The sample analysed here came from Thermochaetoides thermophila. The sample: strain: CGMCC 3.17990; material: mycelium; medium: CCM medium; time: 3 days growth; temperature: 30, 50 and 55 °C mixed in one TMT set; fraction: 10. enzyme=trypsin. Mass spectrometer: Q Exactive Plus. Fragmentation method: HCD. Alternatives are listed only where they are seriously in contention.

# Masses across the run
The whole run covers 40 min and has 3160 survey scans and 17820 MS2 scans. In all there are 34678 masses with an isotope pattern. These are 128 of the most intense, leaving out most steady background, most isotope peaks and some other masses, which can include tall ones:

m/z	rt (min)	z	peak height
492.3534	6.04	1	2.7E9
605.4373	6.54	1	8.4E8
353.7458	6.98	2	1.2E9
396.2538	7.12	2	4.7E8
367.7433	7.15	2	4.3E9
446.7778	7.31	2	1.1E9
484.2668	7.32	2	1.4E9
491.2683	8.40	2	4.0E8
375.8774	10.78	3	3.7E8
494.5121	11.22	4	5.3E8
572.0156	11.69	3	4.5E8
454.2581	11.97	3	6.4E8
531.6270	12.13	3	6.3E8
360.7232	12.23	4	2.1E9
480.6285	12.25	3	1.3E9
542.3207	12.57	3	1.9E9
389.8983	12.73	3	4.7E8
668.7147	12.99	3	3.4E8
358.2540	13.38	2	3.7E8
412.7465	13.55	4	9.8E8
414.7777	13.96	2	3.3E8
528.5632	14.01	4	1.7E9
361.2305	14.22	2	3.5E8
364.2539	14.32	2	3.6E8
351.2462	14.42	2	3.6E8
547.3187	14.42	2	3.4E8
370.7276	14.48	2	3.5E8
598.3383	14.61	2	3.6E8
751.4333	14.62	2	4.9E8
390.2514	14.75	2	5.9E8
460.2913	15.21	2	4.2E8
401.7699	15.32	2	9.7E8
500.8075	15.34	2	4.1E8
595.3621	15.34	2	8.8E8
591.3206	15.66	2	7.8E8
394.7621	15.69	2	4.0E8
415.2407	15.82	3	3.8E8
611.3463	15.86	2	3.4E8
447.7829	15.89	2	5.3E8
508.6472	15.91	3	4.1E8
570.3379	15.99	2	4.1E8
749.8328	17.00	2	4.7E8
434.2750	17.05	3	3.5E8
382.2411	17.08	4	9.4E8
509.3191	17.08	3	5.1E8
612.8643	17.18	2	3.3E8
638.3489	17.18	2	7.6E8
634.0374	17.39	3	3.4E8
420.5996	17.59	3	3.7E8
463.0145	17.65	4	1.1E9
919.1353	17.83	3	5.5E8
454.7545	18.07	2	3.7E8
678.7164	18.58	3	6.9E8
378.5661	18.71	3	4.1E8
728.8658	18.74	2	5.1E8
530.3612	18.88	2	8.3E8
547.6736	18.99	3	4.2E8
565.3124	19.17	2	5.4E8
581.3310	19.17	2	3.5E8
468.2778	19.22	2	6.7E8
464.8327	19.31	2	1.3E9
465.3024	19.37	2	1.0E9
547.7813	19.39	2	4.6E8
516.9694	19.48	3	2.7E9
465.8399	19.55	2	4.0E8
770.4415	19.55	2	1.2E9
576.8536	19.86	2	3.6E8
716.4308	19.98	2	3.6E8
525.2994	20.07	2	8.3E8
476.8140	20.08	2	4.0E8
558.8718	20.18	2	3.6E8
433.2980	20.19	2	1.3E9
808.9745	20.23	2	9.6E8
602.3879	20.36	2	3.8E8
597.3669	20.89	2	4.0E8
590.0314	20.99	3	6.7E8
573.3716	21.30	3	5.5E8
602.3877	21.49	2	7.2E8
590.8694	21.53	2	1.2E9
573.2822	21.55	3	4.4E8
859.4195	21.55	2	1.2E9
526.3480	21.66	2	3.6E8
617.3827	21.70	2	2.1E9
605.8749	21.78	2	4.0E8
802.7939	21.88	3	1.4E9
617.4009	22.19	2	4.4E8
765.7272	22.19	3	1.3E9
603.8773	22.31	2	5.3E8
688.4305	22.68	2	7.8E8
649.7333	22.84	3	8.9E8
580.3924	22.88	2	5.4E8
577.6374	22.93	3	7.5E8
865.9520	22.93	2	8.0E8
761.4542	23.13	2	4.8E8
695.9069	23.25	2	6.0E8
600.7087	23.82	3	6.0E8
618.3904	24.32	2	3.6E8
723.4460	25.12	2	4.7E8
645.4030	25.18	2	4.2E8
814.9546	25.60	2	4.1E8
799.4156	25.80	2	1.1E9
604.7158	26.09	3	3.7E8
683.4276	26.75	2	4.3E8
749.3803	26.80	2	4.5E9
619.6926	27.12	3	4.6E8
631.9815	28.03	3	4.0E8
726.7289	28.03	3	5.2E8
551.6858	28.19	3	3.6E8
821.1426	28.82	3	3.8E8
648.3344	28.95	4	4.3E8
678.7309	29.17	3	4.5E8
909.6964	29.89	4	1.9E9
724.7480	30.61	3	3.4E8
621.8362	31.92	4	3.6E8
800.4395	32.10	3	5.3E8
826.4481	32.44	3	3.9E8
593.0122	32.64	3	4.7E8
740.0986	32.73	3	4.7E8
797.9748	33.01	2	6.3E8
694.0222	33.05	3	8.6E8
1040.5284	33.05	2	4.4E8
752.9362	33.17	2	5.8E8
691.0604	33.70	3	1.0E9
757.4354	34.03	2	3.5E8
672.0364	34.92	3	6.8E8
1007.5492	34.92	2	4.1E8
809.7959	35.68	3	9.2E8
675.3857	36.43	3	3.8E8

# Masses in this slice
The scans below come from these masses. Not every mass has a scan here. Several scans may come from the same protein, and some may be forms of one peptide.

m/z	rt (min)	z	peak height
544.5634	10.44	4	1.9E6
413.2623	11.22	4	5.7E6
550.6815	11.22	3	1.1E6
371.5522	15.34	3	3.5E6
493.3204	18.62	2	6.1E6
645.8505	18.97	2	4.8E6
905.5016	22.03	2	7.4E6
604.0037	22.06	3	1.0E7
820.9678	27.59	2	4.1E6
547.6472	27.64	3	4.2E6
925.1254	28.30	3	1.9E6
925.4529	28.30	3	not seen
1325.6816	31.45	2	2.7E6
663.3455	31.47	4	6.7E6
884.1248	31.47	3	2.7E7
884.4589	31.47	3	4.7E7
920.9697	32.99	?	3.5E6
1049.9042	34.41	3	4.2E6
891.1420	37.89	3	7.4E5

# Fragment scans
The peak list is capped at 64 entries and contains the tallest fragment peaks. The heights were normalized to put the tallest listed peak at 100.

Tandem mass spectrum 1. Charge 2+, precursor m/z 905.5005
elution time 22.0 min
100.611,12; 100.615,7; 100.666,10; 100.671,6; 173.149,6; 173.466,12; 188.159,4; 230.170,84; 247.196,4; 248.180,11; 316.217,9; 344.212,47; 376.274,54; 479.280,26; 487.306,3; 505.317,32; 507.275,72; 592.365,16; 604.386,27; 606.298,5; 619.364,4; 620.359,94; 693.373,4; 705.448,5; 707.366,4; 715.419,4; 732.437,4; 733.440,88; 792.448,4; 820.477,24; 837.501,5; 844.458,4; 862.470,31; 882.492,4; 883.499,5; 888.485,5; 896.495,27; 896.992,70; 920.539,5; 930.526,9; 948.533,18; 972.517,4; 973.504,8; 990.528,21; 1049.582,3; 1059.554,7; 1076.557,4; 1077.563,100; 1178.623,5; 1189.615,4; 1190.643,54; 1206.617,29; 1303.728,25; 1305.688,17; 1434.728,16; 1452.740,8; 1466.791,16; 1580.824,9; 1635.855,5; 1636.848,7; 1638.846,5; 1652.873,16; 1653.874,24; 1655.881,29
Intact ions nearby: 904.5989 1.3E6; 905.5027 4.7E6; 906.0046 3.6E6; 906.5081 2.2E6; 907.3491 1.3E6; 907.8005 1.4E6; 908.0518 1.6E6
Annotation: b3 (620.359); b4 (733.440); intact tag (230.170); b2 (507.275); parent-NH3(2+) (896.992); y1 (376.274); y8 (1190.643); b1 (344.212); y2 (505.317); y5 (862.470); b8 (1206.617); y3 (604.386); parent-H2O(2+) (896.495); a2 (479.280); y9 (1303.728); b5 (820.477); y6 (990.528); b6 (948.533); b9 (1305.688); b10 (1434.728); y10 (1466.791); a3 (592.365); a1 (316.217); b6-H2O (930.526); y6-NH3 (973.504); a6 (920.539); a4 (705.448); a8 (1178.623); y5-H2O (844.458); y4-H2O (715.419); y6-H2O (972.517); y2-H2O (487.306)
Best match: [TMT6plex]-NYLLSQEEVEK[TMT6plex]
Estimated confidence: secure, 99%

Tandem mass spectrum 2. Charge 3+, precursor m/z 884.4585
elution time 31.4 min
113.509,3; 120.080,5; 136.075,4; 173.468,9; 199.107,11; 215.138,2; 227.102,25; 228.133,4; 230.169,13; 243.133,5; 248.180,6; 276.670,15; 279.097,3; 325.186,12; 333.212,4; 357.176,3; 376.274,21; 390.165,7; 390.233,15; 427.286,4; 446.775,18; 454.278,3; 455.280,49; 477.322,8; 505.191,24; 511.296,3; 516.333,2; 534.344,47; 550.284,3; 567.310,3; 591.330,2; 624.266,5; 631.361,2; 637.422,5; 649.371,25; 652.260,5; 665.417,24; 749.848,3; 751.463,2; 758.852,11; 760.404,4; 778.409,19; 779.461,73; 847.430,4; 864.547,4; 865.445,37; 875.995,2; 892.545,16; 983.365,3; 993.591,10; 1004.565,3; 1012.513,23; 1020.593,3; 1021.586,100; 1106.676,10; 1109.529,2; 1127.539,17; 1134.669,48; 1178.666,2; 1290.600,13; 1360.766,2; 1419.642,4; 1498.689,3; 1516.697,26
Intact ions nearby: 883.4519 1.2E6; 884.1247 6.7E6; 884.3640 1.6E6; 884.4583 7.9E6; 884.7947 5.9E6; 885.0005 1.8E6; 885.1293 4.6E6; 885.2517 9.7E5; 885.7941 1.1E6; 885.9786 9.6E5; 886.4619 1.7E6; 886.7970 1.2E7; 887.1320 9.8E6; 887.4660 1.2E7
Annotation: b8 (1021.586); b6 (779.461); b3 (455.280); b9 (1134.669); y3 (534.344); y6 (865.445); y11 (1516.697); int PE (227.102); y4 (649.371); int PEYD (505.191); b5 (665.417); y7 (1012.513); y1 (376.274); y5 (778.409); y8 (1127.539); b7 (892.545); y9 (1290.600); intact tag (230.169); y4(2+) (325.186); y11(2+) (758.852); int PE-CO (199.107); a9 (1106.676); a8 (993.591); y2 (477.322); int PEY (390.165); immonium F (120.080); int LE (243.133); a5 (637.422); int PEYDF (652.260); y6-H2O (847.430); a3 (427.286); immonium Y (136.075); int LN (228.133); y5-H2O (760.404); a7 (864.547); y10 (1419.642); int NLE (357.176); int YD (279.097); int PLNLE (567.310); y11-H2O(2+) (749.848); y11-H2O (1498.689); b8-NH3 (1004.565); b11 (1360.766); y4-H2O (631.361); a6 (751.463); y8-H2O (1109.529); int LE-CO (215.138); y3-H2O (516.333)
Best match: [TMT6plex]-GPAPLNLEIPEYDFSEDGTK[TMT6plex] selected as M+1
Estimated confidence: secure, 99%

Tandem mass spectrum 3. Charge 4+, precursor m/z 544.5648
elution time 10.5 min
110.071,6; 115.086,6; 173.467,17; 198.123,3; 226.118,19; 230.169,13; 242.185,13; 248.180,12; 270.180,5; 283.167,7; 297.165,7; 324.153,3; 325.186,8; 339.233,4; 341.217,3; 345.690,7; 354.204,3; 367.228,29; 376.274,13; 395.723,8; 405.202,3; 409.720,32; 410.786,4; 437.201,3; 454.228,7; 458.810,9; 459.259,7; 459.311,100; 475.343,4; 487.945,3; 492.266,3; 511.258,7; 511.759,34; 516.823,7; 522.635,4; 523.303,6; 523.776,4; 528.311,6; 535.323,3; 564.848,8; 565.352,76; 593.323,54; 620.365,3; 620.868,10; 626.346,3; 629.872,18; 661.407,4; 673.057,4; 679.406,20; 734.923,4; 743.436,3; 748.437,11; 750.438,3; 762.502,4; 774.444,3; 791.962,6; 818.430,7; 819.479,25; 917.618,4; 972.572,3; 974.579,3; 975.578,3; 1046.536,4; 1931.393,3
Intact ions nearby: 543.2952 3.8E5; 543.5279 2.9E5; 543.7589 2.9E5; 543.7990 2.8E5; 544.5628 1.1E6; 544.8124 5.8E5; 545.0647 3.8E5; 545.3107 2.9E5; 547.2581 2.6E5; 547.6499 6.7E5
Annotation: y4(2+) (459.311); y6(2+) (565.352); b3 (593.323); b5(2+) (409.720); b1 (367.228); y8(2+) (679.406); int PQ (226.118); y7(2+) (629.872); intact tag (230.169); y1 (376.274); y7-H2O(2+) (620.868); int PQV (325.186); b6(2+) (459.259); b5 (818.430); b3(2+) (297.165); int EPQV (454.228); y5(2+) (516.823); b4(2+) (345.690); y10(3+) (528.311); immonium H (110.071); y10(2+) (791.962); b7(2+) (523.776); y9-NH3(2+) (734.923); a1 (339.233); b7 (1046.536); y3(2+) (410.786); y4 (917.618); int PQ-CO (198.123); y9(2+) (743.436); int PEP (324.153)
Best match: [TMT6plex]-HPEPQVEPDPSK[TMT6plex]K[TMT6plex]
Estimated confidence: secure, 99%

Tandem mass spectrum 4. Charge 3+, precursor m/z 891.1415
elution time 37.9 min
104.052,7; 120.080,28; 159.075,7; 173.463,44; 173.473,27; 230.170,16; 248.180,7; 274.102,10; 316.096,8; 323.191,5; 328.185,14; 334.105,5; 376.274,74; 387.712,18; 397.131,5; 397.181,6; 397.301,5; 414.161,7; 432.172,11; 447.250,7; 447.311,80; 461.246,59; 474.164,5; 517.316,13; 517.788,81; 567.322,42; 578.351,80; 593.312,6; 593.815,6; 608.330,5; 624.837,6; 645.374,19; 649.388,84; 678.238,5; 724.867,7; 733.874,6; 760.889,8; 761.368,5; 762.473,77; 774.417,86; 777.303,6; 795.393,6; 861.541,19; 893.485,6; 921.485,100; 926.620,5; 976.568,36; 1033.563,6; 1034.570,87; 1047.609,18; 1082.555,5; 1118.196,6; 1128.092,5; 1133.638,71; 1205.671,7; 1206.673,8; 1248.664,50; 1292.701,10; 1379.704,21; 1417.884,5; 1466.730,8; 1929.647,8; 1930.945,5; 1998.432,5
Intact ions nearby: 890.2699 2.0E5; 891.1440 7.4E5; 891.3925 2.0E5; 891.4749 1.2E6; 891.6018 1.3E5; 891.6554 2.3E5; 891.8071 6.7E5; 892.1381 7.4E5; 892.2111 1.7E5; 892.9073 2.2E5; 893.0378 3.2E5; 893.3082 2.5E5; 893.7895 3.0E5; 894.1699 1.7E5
Annotation: b6 (921.485); b7 (1034.570); b5 (774.417); y4 (649.388); y2 (447.311); y3 (578.351); y5 (762.473); y1 (376.274); b8 (1133.638); b9 (1248.664); y7 (976.568); immonium F (120.080); b10 (1379.704); b4 (645.374); y6 (861.541); y8 (1047.609); intact tag (230.170); int LVN[Deamidated] (328.185); b3 (517.316); int SAD (274.102); y11 (1292.701); int N[Deamidated]MS-H2O (316.096); y10+i (1206.673); b11 (1466.730); y13-H2O(2+) (760.889); y10 (1205.671); immonium M (104.052); int SA (159.075); a6 (893.485); int N[Deamidated]MS (334.105)
Best match: [TMT6plex]-STVQEFLVN[Deamidated]MSASADVLAMAK[TMT6plex]
Estimated confidence: secure, 99%

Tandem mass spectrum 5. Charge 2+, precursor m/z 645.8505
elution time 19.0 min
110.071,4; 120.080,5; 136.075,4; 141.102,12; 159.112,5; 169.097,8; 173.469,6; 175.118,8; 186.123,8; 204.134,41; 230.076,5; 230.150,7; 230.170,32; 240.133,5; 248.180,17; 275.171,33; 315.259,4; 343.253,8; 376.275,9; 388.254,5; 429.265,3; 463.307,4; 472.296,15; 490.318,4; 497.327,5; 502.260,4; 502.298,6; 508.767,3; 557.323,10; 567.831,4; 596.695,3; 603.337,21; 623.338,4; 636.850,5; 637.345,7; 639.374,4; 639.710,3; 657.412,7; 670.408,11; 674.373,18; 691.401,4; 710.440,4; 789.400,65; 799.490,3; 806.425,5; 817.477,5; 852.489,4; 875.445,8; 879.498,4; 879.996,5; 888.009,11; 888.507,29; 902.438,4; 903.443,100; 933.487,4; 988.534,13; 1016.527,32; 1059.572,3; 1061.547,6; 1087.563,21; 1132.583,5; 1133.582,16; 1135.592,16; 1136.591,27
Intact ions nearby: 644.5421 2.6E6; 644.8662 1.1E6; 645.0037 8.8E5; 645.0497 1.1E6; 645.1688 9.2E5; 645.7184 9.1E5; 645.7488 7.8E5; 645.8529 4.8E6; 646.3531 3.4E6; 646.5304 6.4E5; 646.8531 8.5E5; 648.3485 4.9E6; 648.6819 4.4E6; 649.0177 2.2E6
Annotation: intact tag (230.170); b8 (988.534); b5 (670.408); b4 (557.323); y1 (175.118); parent-NH3(2+) (637.345); b6 (817.477); immonium F (120.080); parent-H2O(2+) (636.850); y9 (933.487); b9 (1059.572); b3 (429.265)
Best match: [TMT6plex]-GAAQLFGNAGR
Estimated confidence: favoured, 75%

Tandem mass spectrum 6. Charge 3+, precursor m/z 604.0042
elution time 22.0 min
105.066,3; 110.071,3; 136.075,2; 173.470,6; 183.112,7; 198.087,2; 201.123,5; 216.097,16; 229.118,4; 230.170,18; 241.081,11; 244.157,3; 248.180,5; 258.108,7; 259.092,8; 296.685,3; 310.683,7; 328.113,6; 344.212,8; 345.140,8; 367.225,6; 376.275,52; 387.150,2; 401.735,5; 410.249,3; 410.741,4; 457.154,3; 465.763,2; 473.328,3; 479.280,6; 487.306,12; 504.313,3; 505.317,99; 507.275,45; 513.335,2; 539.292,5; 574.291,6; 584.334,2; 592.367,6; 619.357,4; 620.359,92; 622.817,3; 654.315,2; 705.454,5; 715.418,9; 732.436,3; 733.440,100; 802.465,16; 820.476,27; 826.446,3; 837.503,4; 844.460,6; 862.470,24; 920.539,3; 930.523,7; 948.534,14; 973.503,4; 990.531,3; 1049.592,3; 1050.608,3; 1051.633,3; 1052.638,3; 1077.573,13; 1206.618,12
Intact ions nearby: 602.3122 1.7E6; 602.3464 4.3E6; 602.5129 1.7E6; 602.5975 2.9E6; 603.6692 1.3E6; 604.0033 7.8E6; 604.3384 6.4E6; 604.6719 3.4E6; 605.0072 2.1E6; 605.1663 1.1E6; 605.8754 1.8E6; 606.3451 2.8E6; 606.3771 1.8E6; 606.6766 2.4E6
Same neutral mass as scan 1, in a different charge state and at about the same time. Recurring here: that scan's b4, b5, b6, b8, y1, y2, y5 and y6.
Annotation: b4 (733.440); y2 (505.317); b3 (620.359); y1 (376.275); b2 (507.275); b5 (820.476); y5 (862.470); intact tag (230.170); b5-H2O (802.465); int SQ (216.097); b6 (948.534); b7 (1077.573); y2-H2O (487.306); b8 (1206.618); int EE-H2O (241.081); y4-H2O (715.418); b1 (344.212); int SQE (345.140); int EE (259.092); int QE (258.108); int LS-H2O (183.112); b6-H2O (930.523); a3 (592.367); y5-H2O (844.460); a2 (479.280); int LS (201.123); y6-NH3 (973.503); int EV (229.118); y2-H2O(2+) (244.157); a6 (920.539); y6 (990.531); immonium Y (136.075); int SQ-H2O (198.087); int QEE (387.150)
Best match: [TMT6plex]-NYLLSQEEVEK[TMT6plex]
Estimated confidence: secure, 99%

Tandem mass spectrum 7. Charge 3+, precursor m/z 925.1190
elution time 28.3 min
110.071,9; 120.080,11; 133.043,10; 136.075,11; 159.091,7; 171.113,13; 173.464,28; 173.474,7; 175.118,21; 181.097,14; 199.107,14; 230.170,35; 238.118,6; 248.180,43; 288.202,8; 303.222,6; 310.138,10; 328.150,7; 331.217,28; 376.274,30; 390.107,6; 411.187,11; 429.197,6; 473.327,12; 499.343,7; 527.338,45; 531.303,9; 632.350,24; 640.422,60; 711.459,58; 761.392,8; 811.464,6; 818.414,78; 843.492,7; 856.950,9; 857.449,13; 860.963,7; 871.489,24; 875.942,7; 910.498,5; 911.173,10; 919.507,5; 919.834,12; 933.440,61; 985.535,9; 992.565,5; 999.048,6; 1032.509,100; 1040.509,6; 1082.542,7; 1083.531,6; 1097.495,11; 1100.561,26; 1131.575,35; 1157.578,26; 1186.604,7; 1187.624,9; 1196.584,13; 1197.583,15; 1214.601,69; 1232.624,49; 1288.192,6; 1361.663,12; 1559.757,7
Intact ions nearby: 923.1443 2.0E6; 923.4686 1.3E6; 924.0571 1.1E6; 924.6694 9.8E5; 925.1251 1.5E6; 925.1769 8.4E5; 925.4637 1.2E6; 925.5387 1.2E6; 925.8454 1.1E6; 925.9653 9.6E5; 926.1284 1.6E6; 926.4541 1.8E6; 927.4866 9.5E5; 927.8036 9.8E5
Annotation: y9 (1032.509); y7 (818.414); b10 (1214.601); y8 (933.440); b4 (640.422); b5 (711.459); y11 (1232.624); b3 (527.338); y10 (1131.575); intact tag (230.170); b1 (331.217); b8 (1100.561); b9 (1157.578); y5 (632.350); b6 (871.489); y1 (175.118); b10-NH3 (1197.583); int PT-H2O (181.097); int PT (199.107); int PT-CO (171.113); b10-H2O (1196.584); y12 (1361.663); immonium C(cam) (133.043); int PTE-H2O (310.138); b7 (985.535); y4 (531.303); y2 (288.202); y6 (761.392); a10 (1186.604); a3 (499.343); b8-H2O (1082.542); y14 (1559.757); int PTE (328.150); immonium W (159.091); a6 (843.492); a1 (303.222); int PTET (429.197); int C[Carbamidomethyl]ND (390.107); b8-NH3 (1083.531)
Best match: [TMT6plex]-TPVLAC[Carbamidomethyl]NDGGPTETVVDGETGWLR
Estimated confidence: probable, 90%

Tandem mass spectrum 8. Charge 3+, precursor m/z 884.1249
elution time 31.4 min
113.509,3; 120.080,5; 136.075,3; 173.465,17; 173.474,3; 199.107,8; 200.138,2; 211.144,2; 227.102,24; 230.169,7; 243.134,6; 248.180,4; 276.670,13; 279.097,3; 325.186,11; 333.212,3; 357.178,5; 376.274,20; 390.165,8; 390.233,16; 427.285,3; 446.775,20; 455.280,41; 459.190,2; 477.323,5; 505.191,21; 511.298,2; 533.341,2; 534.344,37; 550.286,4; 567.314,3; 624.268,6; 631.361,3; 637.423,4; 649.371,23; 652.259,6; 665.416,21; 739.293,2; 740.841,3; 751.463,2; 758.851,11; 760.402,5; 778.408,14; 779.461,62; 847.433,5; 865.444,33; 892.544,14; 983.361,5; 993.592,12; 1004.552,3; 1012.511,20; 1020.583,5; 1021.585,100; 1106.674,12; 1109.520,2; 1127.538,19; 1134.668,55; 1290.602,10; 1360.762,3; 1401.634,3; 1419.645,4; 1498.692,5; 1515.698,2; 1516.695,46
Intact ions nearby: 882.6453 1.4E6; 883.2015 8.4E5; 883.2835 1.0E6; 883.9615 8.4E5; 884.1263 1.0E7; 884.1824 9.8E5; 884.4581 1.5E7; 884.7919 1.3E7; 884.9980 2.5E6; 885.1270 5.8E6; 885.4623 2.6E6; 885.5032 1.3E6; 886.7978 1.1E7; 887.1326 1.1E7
Annotation: b8 (1021.585); b6 (779.461); b9 (1134.668); y11 (1516.695); b3 (455.280); y3 (534.344); y6 (865.444); int PE (227.102); y4 (649.371); int PEYD (505.191); b5 (665.416); y7 (1012.511); y1 (376.274); y8 (1127.538); b7 (892.544); y5 (778.408); a8 (993.592); a9 (1106.674); y11(2+) (758.851); y4(2+) (325.186); y9 (1290.602); int PE-CO (199.107); int PEY (390.165); intact tag (230.169); int LE (243.134); int PEYDF (652.259); immonium F (120.080); y11-H2O (1498.692); y2 (477.323); int NLE (357.178); y5-H2O (760.402); y6-H2O (847.433); y10 (1419.645); a5 (637.423); int PLNLE (567.314); immonium Y (136.075); y10-H2O (1401.634); b8-NH3 (1004.552); b11 (1360.762); y4-H2O (631.361); int YD (279.097); a3 (427.285); int PEYDFS (739.293); y8-H2O (1109.520); a6 (751.463); int PL (211.144)
Best match: [TMT6plex]-GPAPLNLEIPEYDFSEDGTK[TMT6plex]
Estimated confidence: secure, 99%

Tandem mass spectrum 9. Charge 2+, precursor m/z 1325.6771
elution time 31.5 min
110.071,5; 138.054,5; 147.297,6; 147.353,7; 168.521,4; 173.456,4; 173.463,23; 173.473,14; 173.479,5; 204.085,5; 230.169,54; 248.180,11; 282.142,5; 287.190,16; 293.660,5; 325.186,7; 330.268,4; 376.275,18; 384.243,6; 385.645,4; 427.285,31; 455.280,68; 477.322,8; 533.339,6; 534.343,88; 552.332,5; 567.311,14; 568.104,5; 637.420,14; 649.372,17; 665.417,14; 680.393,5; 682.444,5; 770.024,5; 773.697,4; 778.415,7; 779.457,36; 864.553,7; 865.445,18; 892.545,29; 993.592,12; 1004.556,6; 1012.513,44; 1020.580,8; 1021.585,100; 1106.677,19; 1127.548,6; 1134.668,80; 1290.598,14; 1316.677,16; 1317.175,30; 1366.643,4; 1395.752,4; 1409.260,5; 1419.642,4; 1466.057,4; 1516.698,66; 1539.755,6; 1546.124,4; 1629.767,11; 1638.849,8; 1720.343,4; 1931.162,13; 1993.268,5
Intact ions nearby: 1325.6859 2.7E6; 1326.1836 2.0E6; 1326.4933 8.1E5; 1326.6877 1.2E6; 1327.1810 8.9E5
Same neutral mass as scan 8, in a different charge state and at about the same time. Recurring here: scan 8's y4, y5, y6, y7, y8, y9, y10 and y11.
Annotation: b8 (1021.585); y3 (534.343); b9 (1134.668); b3 (455.280); y11 (1516.698); intact tag (230.169); y7 (1012.513); b6 (779.457); a3 (427.285); parent-NH3(2+) (1317.175); b7 (892.545); a9 (1106.677); y1 (376.275); y6 (865.445); y4 (649.372); b1 (287.190); parent-H2O(2+) (1316.677); b5 (665.417); a5 (637.420); y9 (1290.598); int PLNLE (567.311); a8 (993.592); y12 (1629.767); y2 (477.322); b13 (1638.849); a7 (864.553); y5 (778.415); int PLN (325.186); y8 (1127.548); b2 (384.243); b8-NH3 (1004.556); int PLNLEI (680.393); b4 (552.332); y10 (1419.642)
Best match: [TMT6plex]-GPAPLNLEIPEYDFSEDGTK[TMT6plex]
Estimated confidence: secure, 99%

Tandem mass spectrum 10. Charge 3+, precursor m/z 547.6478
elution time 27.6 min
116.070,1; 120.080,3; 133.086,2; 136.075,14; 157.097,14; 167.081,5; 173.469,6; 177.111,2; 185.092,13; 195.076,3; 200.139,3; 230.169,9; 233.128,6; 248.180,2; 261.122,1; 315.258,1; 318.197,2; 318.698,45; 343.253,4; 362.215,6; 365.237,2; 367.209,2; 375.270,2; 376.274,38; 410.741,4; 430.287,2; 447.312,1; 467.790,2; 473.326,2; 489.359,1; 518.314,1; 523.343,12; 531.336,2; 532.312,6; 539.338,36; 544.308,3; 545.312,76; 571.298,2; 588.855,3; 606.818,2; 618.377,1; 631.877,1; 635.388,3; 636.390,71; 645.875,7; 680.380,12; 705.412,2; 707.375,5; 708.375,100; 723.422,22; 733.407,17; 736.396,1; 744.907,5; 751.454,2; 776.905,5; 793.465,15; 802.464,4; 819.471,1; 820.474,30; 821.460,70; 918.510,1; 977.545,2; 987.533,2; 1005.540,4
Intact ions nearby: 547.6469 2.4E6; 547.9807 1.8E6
Annotation: b4 (708.375); b3 (545.312); y3 (636.390); b5 (821.460); y3(2+) (318.698); y1 (376.274); y2 (539.338); y5 (820.474); y4 (723.422); a5 (793.465); immonium Y (136.075); int PS-CO (157.097); int PS (185.092); a4 (680.380); intact tag (230.169); int PY-CO (233.128); y4(2+) (362.215); int PS-H2O (167.081); y5-H2O (802.464); b1 (343.253); y5(2+) (410.741); b7 (1005.540); b7-H2O (987.533); a7 (977.545); b2 (430.287); y4-H2O (705.412); int PY (261.122); a1 (315.258); b6 (918.510); y3-H2O (618.377)
Best match: [TMT6plex]-LSDYLPSPYK[TMT6plex]
Estimated confidence: secure, 99%

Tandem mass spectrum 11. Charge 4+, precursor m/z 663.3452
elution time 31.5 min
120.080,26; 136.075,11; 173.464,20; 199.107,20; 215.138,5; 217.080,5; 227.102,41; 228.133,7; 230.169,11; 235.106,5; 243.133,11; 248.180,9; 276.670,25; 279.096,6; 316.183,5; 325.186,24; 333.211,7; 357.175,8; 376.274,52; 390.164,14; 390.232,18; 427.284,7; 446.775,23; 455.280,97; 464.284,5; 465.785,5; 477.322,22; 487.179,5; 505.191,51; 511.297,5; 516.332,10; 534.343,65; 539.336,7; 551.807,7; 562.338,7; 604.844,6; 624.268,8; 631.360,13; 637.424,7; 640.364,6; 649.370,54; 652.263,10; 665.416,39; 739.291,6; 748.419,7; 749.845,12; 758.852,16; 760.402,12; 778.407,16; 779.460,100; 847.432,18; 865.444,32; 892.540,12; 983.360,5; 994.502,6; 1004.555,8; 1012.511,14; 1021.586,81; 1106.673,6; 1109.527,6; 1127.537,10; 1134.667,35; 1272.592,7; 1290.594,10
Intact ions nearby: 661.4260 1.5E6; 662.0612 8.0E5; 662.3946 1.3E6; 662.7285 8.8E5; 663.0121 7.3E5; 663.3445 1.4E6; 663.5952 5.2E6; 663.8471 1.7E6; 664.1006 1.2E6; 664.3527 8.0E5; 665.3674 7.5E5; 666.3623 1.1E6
The same neutral mass as scan 8, in a different charge state and at about the same time. The peaks in common include scan 8's y4, y4(2+), y5, y6, y7, y8, y9 and y11(2+).
Annotation: b6 (779.460); b3 (455.280); b8 (1021.586); y3 (534.343); y4 (649.370); y1 (376.274); int PEYD (505.191); int PE (227.102); b5 (665.416); b9 (1134.667); y6 (865.444); immonium F (120.080); y4(2+) (325.186); y2 (477.322); int PE-CO (199.107); y6-H2O (847.432); y5 (778.407); y11(2+) (758.852); int PEY (390.164); y7 (1012.511); y4-H2O (631.360); y11-H2O(2+) (749.845); y5-H2O (760.402); b7 (892.540); int LE (243.133); intact tag (230.169); immonium Y (136.075); y9 (1290.594); y8 (1127.537); int PEYDF (652.263); y3-H2O (516.332); int NLE (357.175); b8-NH3 (1004.555); int LN (228.133); y9-H2O (1272.592); a5 (637.424); a3 (427.284); int YD (279.096); y7-H2O (994.502); int PEYDFS (739.291); y8-H2O (1109.527); a9 (1106.673); y4-H2O(2+) (316.183); int FS (235.106); int SE (217.080); int LE-CO (215.138)
Best match: [TMT6plex]-GPAPLNLEIPEYDFSEDGTK[TMT6plex]
Estimated confidence: secure, 99%

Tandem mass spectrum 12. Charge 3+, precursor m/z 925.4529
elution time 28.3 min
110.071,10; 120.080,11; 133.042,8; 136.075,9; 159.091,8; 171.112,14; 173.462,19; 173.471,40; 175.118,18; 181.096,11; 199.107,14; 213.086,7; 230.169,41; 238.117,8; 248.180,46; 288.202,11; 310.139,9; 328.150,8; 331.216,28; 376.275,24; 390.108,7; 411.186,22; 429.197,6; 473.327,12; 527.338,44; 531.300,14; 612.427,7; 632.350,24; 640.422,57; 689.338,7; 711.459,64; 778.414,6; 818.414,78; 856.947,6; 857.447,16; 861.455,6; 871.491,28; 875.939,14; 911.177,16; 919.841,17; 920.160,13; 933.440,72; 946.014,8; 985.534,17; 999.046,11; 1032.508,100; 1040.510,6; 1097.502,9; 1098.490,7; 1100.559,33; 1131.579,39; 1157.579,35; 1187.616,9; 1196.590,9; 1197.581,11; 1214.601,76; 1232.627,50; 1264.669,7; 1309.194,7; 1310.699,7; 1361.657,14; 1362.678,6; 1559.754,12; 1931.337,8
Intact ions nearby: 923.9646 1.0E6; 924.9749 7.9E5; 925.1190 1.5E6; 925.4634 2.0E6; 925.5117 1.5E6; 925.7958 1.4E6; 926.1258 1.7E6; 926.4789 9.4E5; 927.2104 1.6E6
Annotation: y9 (1032.508); y7 (818.414); b10 (1214.601); y8 (933.440); b5 (711.459); b4 (640.422); y11 (1232.627); b3 (527.338); intact tag (230.169); y10 (1131.579); b9 (1157.579); b8 (1100.559); b6 (871.491); b1 (331.216); y5 (632.350); y1 (175.118); b7 (985.534); y12 (1361.657); int PT-CO (171.112); int PT (199.107); y4 (531.300); y14 (1559.754); y2 (288.202); int PT-H2O (181.096); b10-NH3 (1197.581); b10-H2O (1196.590); int PTE-H2O (310.139); immonium C(cam) (133.042); immonium W (159.091); int PTE (328.150); int C[Carbamidomethyl]ND (390.108); a4 (612.427); int PTET (429.197)
Best match: [TMT6plex]-TPVLAC[Carbamidomethyl]NDGGPTETVVDGETGWLR selected as M+1
Estimated confidence: probable, 90%

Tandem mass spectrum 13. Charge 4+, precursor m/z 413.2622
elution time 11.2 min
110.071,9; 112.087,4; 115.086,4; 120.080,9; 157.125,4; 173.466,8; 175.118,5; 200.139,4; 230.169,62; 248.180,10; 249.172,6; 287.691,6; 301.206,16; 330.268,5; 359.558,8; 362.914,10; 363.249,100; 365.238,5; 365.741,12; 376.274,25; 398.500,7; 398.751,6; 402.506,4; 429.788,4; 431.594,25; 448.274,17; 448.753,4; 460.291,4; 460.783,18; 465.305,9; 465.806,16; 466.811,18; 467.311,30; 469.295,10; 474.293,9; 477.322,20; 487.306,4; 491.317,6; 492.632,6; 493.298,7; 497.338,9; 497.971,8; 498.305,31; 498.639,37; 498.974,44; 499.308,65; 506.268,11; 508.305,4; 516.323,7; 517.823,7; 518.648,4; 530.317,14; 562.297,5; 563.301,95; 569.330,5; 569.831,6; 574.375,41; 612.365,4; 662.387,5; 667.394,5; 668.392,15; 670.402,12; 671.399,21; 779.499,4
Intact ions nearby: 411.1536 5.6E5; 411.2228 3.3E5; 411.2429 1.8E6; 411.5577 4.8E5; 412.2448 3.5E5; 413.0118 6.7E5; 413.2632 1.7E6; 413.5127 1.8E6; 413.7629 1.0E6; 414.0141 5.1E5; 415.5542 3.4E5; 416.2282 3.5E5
Annotation: y5(3+) (363.249); b3 (563.301); intact tag (230.169); y3 (574.375); y1 (376.274); y2 (477.322); b4(2+) (460.783); b2 (448.274); b1 (301.206); b5-NH3(2+) (530.317); y4(2+) (365.741); immonium F (120.080); b5(3+) (359.558); y3(2+) (287.691); immonium R-NH3 (112.087); y2-NH3 (460.291)
Best match: [TMT6plex]-AFDK[TMT6plex]RPTK[TMT6plex]
Estimated confidence: secure, 99%

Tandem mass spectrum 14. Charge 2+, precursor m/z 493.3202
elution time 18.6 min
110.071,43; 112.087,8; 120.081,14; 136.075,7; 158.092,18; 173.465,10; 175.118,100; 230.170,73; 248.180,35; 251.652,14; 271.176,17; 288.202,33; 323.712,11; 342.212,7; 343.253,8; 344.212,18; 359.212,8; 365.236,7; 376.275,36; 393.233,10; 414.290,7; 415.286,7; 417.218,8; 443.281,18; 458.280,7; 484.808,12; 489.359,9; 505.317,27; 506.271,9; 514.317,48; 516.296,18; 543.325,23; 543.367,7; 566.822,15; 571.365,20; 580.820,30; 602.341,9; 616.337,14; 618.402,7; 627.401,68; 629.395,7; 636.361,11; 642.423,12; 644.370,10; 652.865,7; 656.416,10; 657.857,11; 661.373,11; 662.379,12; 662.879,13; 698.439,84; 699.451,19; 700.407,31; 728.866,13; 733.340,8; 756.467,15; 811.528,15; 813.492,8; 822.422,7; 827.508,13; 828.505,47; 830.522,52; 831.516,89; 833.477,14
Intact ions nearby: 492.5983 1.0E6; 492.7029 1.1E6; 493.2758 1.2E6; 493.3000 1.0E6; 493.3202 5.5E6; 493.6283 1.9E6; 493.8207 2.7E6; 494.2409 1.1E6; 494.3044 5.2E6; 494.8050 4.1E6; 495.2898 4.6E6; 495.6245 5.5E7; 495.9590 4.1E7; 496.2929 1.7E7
Annotation: y1 (175.118); b5 (698.439); intact tag (230.170); b4 (627.401); b3 (514.317); y2 (288.202); b2 (443.281); b1 (344.212); y1-NH3 (158.092); y2-NH3 (271.176); b6 (811.528); parent-NH3(2+) (484.808); y6 (642.423); immonium R-NH3 (112.087); a2 (415.286); y3-NH3 (342.212)
Best match: [TMT6plex]-NVALALR
Estimated confidence: favoured, 80%

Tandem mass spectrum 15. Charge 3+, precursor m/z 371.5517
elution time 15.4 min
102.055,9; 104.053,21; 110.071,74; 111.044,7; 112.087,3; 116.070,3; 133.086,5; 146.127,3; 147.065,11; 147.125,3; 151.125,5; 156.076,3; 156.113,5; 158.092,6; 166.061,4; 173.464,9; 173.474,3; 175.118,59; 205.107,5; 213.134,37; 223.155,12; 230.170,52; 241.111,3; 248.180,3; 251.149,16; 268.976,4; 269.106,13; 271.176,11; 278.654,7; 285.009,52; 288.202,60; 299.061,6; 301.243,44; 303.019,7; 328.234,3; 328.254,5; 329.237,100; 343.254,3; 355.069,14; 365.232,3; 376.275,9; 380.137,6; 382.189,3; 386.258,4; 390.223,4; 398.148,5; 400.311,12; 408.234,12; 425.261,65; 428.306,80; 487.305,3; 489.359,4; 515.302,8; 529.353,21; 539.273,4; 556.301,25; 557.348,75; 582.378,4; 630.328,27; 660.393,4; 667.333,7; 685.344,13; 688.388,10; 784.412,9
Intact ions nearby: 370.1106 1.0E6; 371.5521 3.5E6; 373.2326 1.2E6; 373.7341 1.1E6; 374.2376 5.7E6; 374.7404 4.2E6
Annotation: b1 (329.237); b2 (428.306); b3 (557.348); immonium H (110.071); y3 (425.261); y2 (288.202); y1 (175.118); intact tag (230.170); a1 (301.243); y3(2+) (213.134); y4 (556.301); a3 (529.353); immonium M (104.053); int HL (251.149); y5 (685.344); int MH (269.106); a2 (400.311); y3-NH3 (408.234); int HL-CO (223.155); y2-NH3 (271.176); b4 (688.388); y6 (784.412); immonium E (102.055); y4(2+) (278.654); y5-H2O (667.333); y1-NH3 (158.092); int EMH-H2O (380.137); int EMH (398.148); y4-NH3 (539.273); a4 (660.393); int MHL (382.189); immonium R-NH3 (112.087); int MH-CO (241.111)
Best match: [TMT6plex]-VVEMHLR
Estimated confidence: secure, 99%

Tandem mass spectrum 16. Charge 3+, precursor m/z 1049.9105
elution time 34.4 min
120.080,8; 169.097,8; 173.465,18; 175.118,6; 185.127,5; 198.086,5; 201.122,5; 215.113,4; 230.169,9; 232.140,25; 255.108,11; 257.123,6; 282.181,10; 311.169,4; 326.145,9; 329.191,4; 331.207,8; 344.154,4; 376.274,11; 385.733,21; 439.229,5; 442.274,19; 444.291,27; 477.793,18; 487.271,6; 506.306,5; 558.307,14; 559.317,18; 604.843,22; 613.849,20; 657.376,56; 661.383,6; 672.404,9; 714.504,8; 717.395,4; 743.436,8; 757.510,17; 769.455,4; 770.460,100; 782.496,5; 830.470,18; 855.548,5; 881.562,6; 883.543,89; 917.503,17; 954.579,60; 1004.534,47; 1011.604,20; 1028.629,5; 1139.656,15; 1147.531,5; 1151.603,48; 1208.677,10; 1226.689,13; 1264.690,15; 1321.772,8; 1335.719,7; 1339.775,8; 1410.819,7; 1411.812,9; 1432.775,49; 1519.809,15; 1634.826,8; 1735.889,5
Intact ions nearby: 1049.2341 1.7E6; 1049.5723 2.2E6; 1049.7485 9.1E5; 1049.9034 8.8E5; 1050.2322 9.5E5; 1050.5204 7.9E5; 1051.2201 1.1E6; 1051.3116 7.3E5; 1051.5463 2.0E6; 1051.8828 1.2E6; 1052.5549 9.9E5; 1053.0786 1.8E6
Annotation: b5 (770.460); b6 (883.543); b7 (954.579); b4 (657.376); y14 (1432.775); y11 (1151.603); y10 (1004.534); y4 (444.291); y2 (232.140); b8 (1011.604); y5 (559.317); y8 (830.470); y9 (917.503); y12 (1264.690); y15 (1519.809); b9 (1139.656); b3 (558.307); b10 (1226.689); b10-H2O (1208.677); int PAL (282.181); y6 (672.404); intact tag (230.169); b12+i (1411.812); b11-H2O (1321.772); y7 (743.436); immonium F (120.080); y3 (331.207); y16 (1634.826); b11 (1339.775); int PA (169.097); y13 (1335.719); b12 (1410.819); b2 (487.271); y1 (175.118); int AGQ (257.123); y17 (1735.889); int IA (185.127); int SL (201.122); a6 (855.548); int AGQS (344.154); y2-NH3 (215.113)
Best match: [TMT6plex]-EQAVLIAGQSLATDSPALFSSSAIDLVGR selected as M+2
Estimated confidence: probable, 90%

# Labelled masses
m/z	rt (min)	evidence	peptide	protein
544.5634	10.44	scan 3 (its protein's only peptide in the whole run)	[TMT6plex]-HPEPQVEPDPSK[TMT6plex]K[TMT6plex]	NADH:ubiquinone reductase (non-electrogenic) (G0S6X2) (rests on one peptide)
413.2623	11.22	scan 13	[TMT6plex]-AFDK[TMT6plex]RPTK[TMT6plex]	propanoyl-CoA C-acyltransferase (G0RZ23)
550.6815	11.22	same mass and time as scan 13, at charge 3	[TMT6plex]-AFDK[TMT6plex]RPTK[TMT6plex]	propanoyl-CoA C-acyltransferase (G0RZ23)
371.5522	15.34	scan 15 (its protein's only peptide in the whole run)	[TMT6plex]-VVEMHLR	Uncharacterized protein (G0S3X3) (rests on one peptide)
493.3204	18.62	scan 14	[TMT6plex]-NVALALR (uncertain)	Alpha-1,3/1,6-mannosyltransferase ALG2 (G0RYL4), if the peptide is right
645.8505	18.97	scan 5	[TMT6plex]-GAAQLFGNAGR (uncertain)	propanoyl-CoA C-acyltransferase (G0RZ23), if the peptide is right
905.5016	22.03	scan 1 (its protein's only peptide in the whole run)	[TMT6plex]-NYLLSQEEVEK[TMT6plex]	Ribosomal protein S15-like protein (G0RYF8) (rests on one peptide)
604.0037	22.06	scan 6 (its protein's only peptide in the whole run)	[TMT6plex]-NYLLSQEEVEK[TMT6plex]	Ribosomal protein S15-like protein (G0RYF8) (rests on one peptide)
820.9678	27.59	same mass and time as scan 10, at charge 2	[TMT6plex]-LSDYLPSPYK[TMT6plex]	quinol--cytochrome-c reductase (G0SES2)
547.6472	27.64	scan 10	[TMT6plex]-LSDYLPSPYK[TMT6plex]	quinol--cytochrome-c reductase (G0SES2)
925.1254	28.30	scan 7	[TMT6plex]-TPVLAC[Carbamidomethyl]NDGGPTETVVDGETGWLR	Alpha-1,3/1,6-mannosyltransferase ALG2 (G0RYL4)
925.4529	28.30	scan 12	[TMT6plex]-TPVLAC[Carbamidomethyl]NDGGPTETVVDGETGWLR selected as M+1	Alpha-1,3/1,6-mannosyltransferase ALG2 (G0RYL4)
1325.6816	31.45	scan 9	[TMT6plex]-GPAPLNLEIPEYDFSEDGTK[TMT6plex]	Cytochrome b-c1 complex subunit Rieske, mitochondrial (G0S7E0)
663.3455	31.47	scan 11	[TMT6plex]-GPAPLNLEIPEYDFSEDGTK[TMT6plex]	Cytochrome b-c1 complex subunit Rieske, mitochondrial (G0S7E0)
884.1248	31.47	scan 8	[TMT6plex]-GPAPLNLEIPEYDFSEDGTK[TMT6plex]	Cytochrome b-c1 complex subunit Rieske, mitochondrial (G0S7E0)
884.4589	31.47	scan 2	[TMT6plex]-GPAPLNLEIPEYDFSEDGTK[TMT6plex] selected as M+1	Cytochrome b-c1 complex subunit Rieske, mitochondrial (G0S7E0)
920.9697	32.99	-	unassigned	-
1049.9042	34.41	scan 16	[TMT6plex]-EQAVLIAGQSLATDSPALFSSSAIDLVGR selected as M+2	propanoyl-CoA C-acyltransferase (G0RZ23)
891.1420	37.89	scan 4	[TMT6plex]-STVQEFLVN[Deamidated]MSASADVLAMAK[TMT6plex]	Cytochrome b-c1 complex subunit Rieske, mitochondrial (G0S7E0)

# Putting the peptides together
- Scans 2, 4, 8, 9 and 11: 2 peptides of Cytochrome b-c1 complex subunit Rieske, mitochondrial (CTHT_0036520, G0S7E0, Chaetomium thermophilum). These scans cover residues 91-111 and 212-231 of its 235 residues.
- Scans 13 and 16: 2 peptides of propanoyl-CoA C-acyltransferase (CTHT_0001440, G0RZ23, Chaetomium thermophilum). These scans cover residues 242-270 and 372-379 of its 462 residues. Scan 5 may belong here too.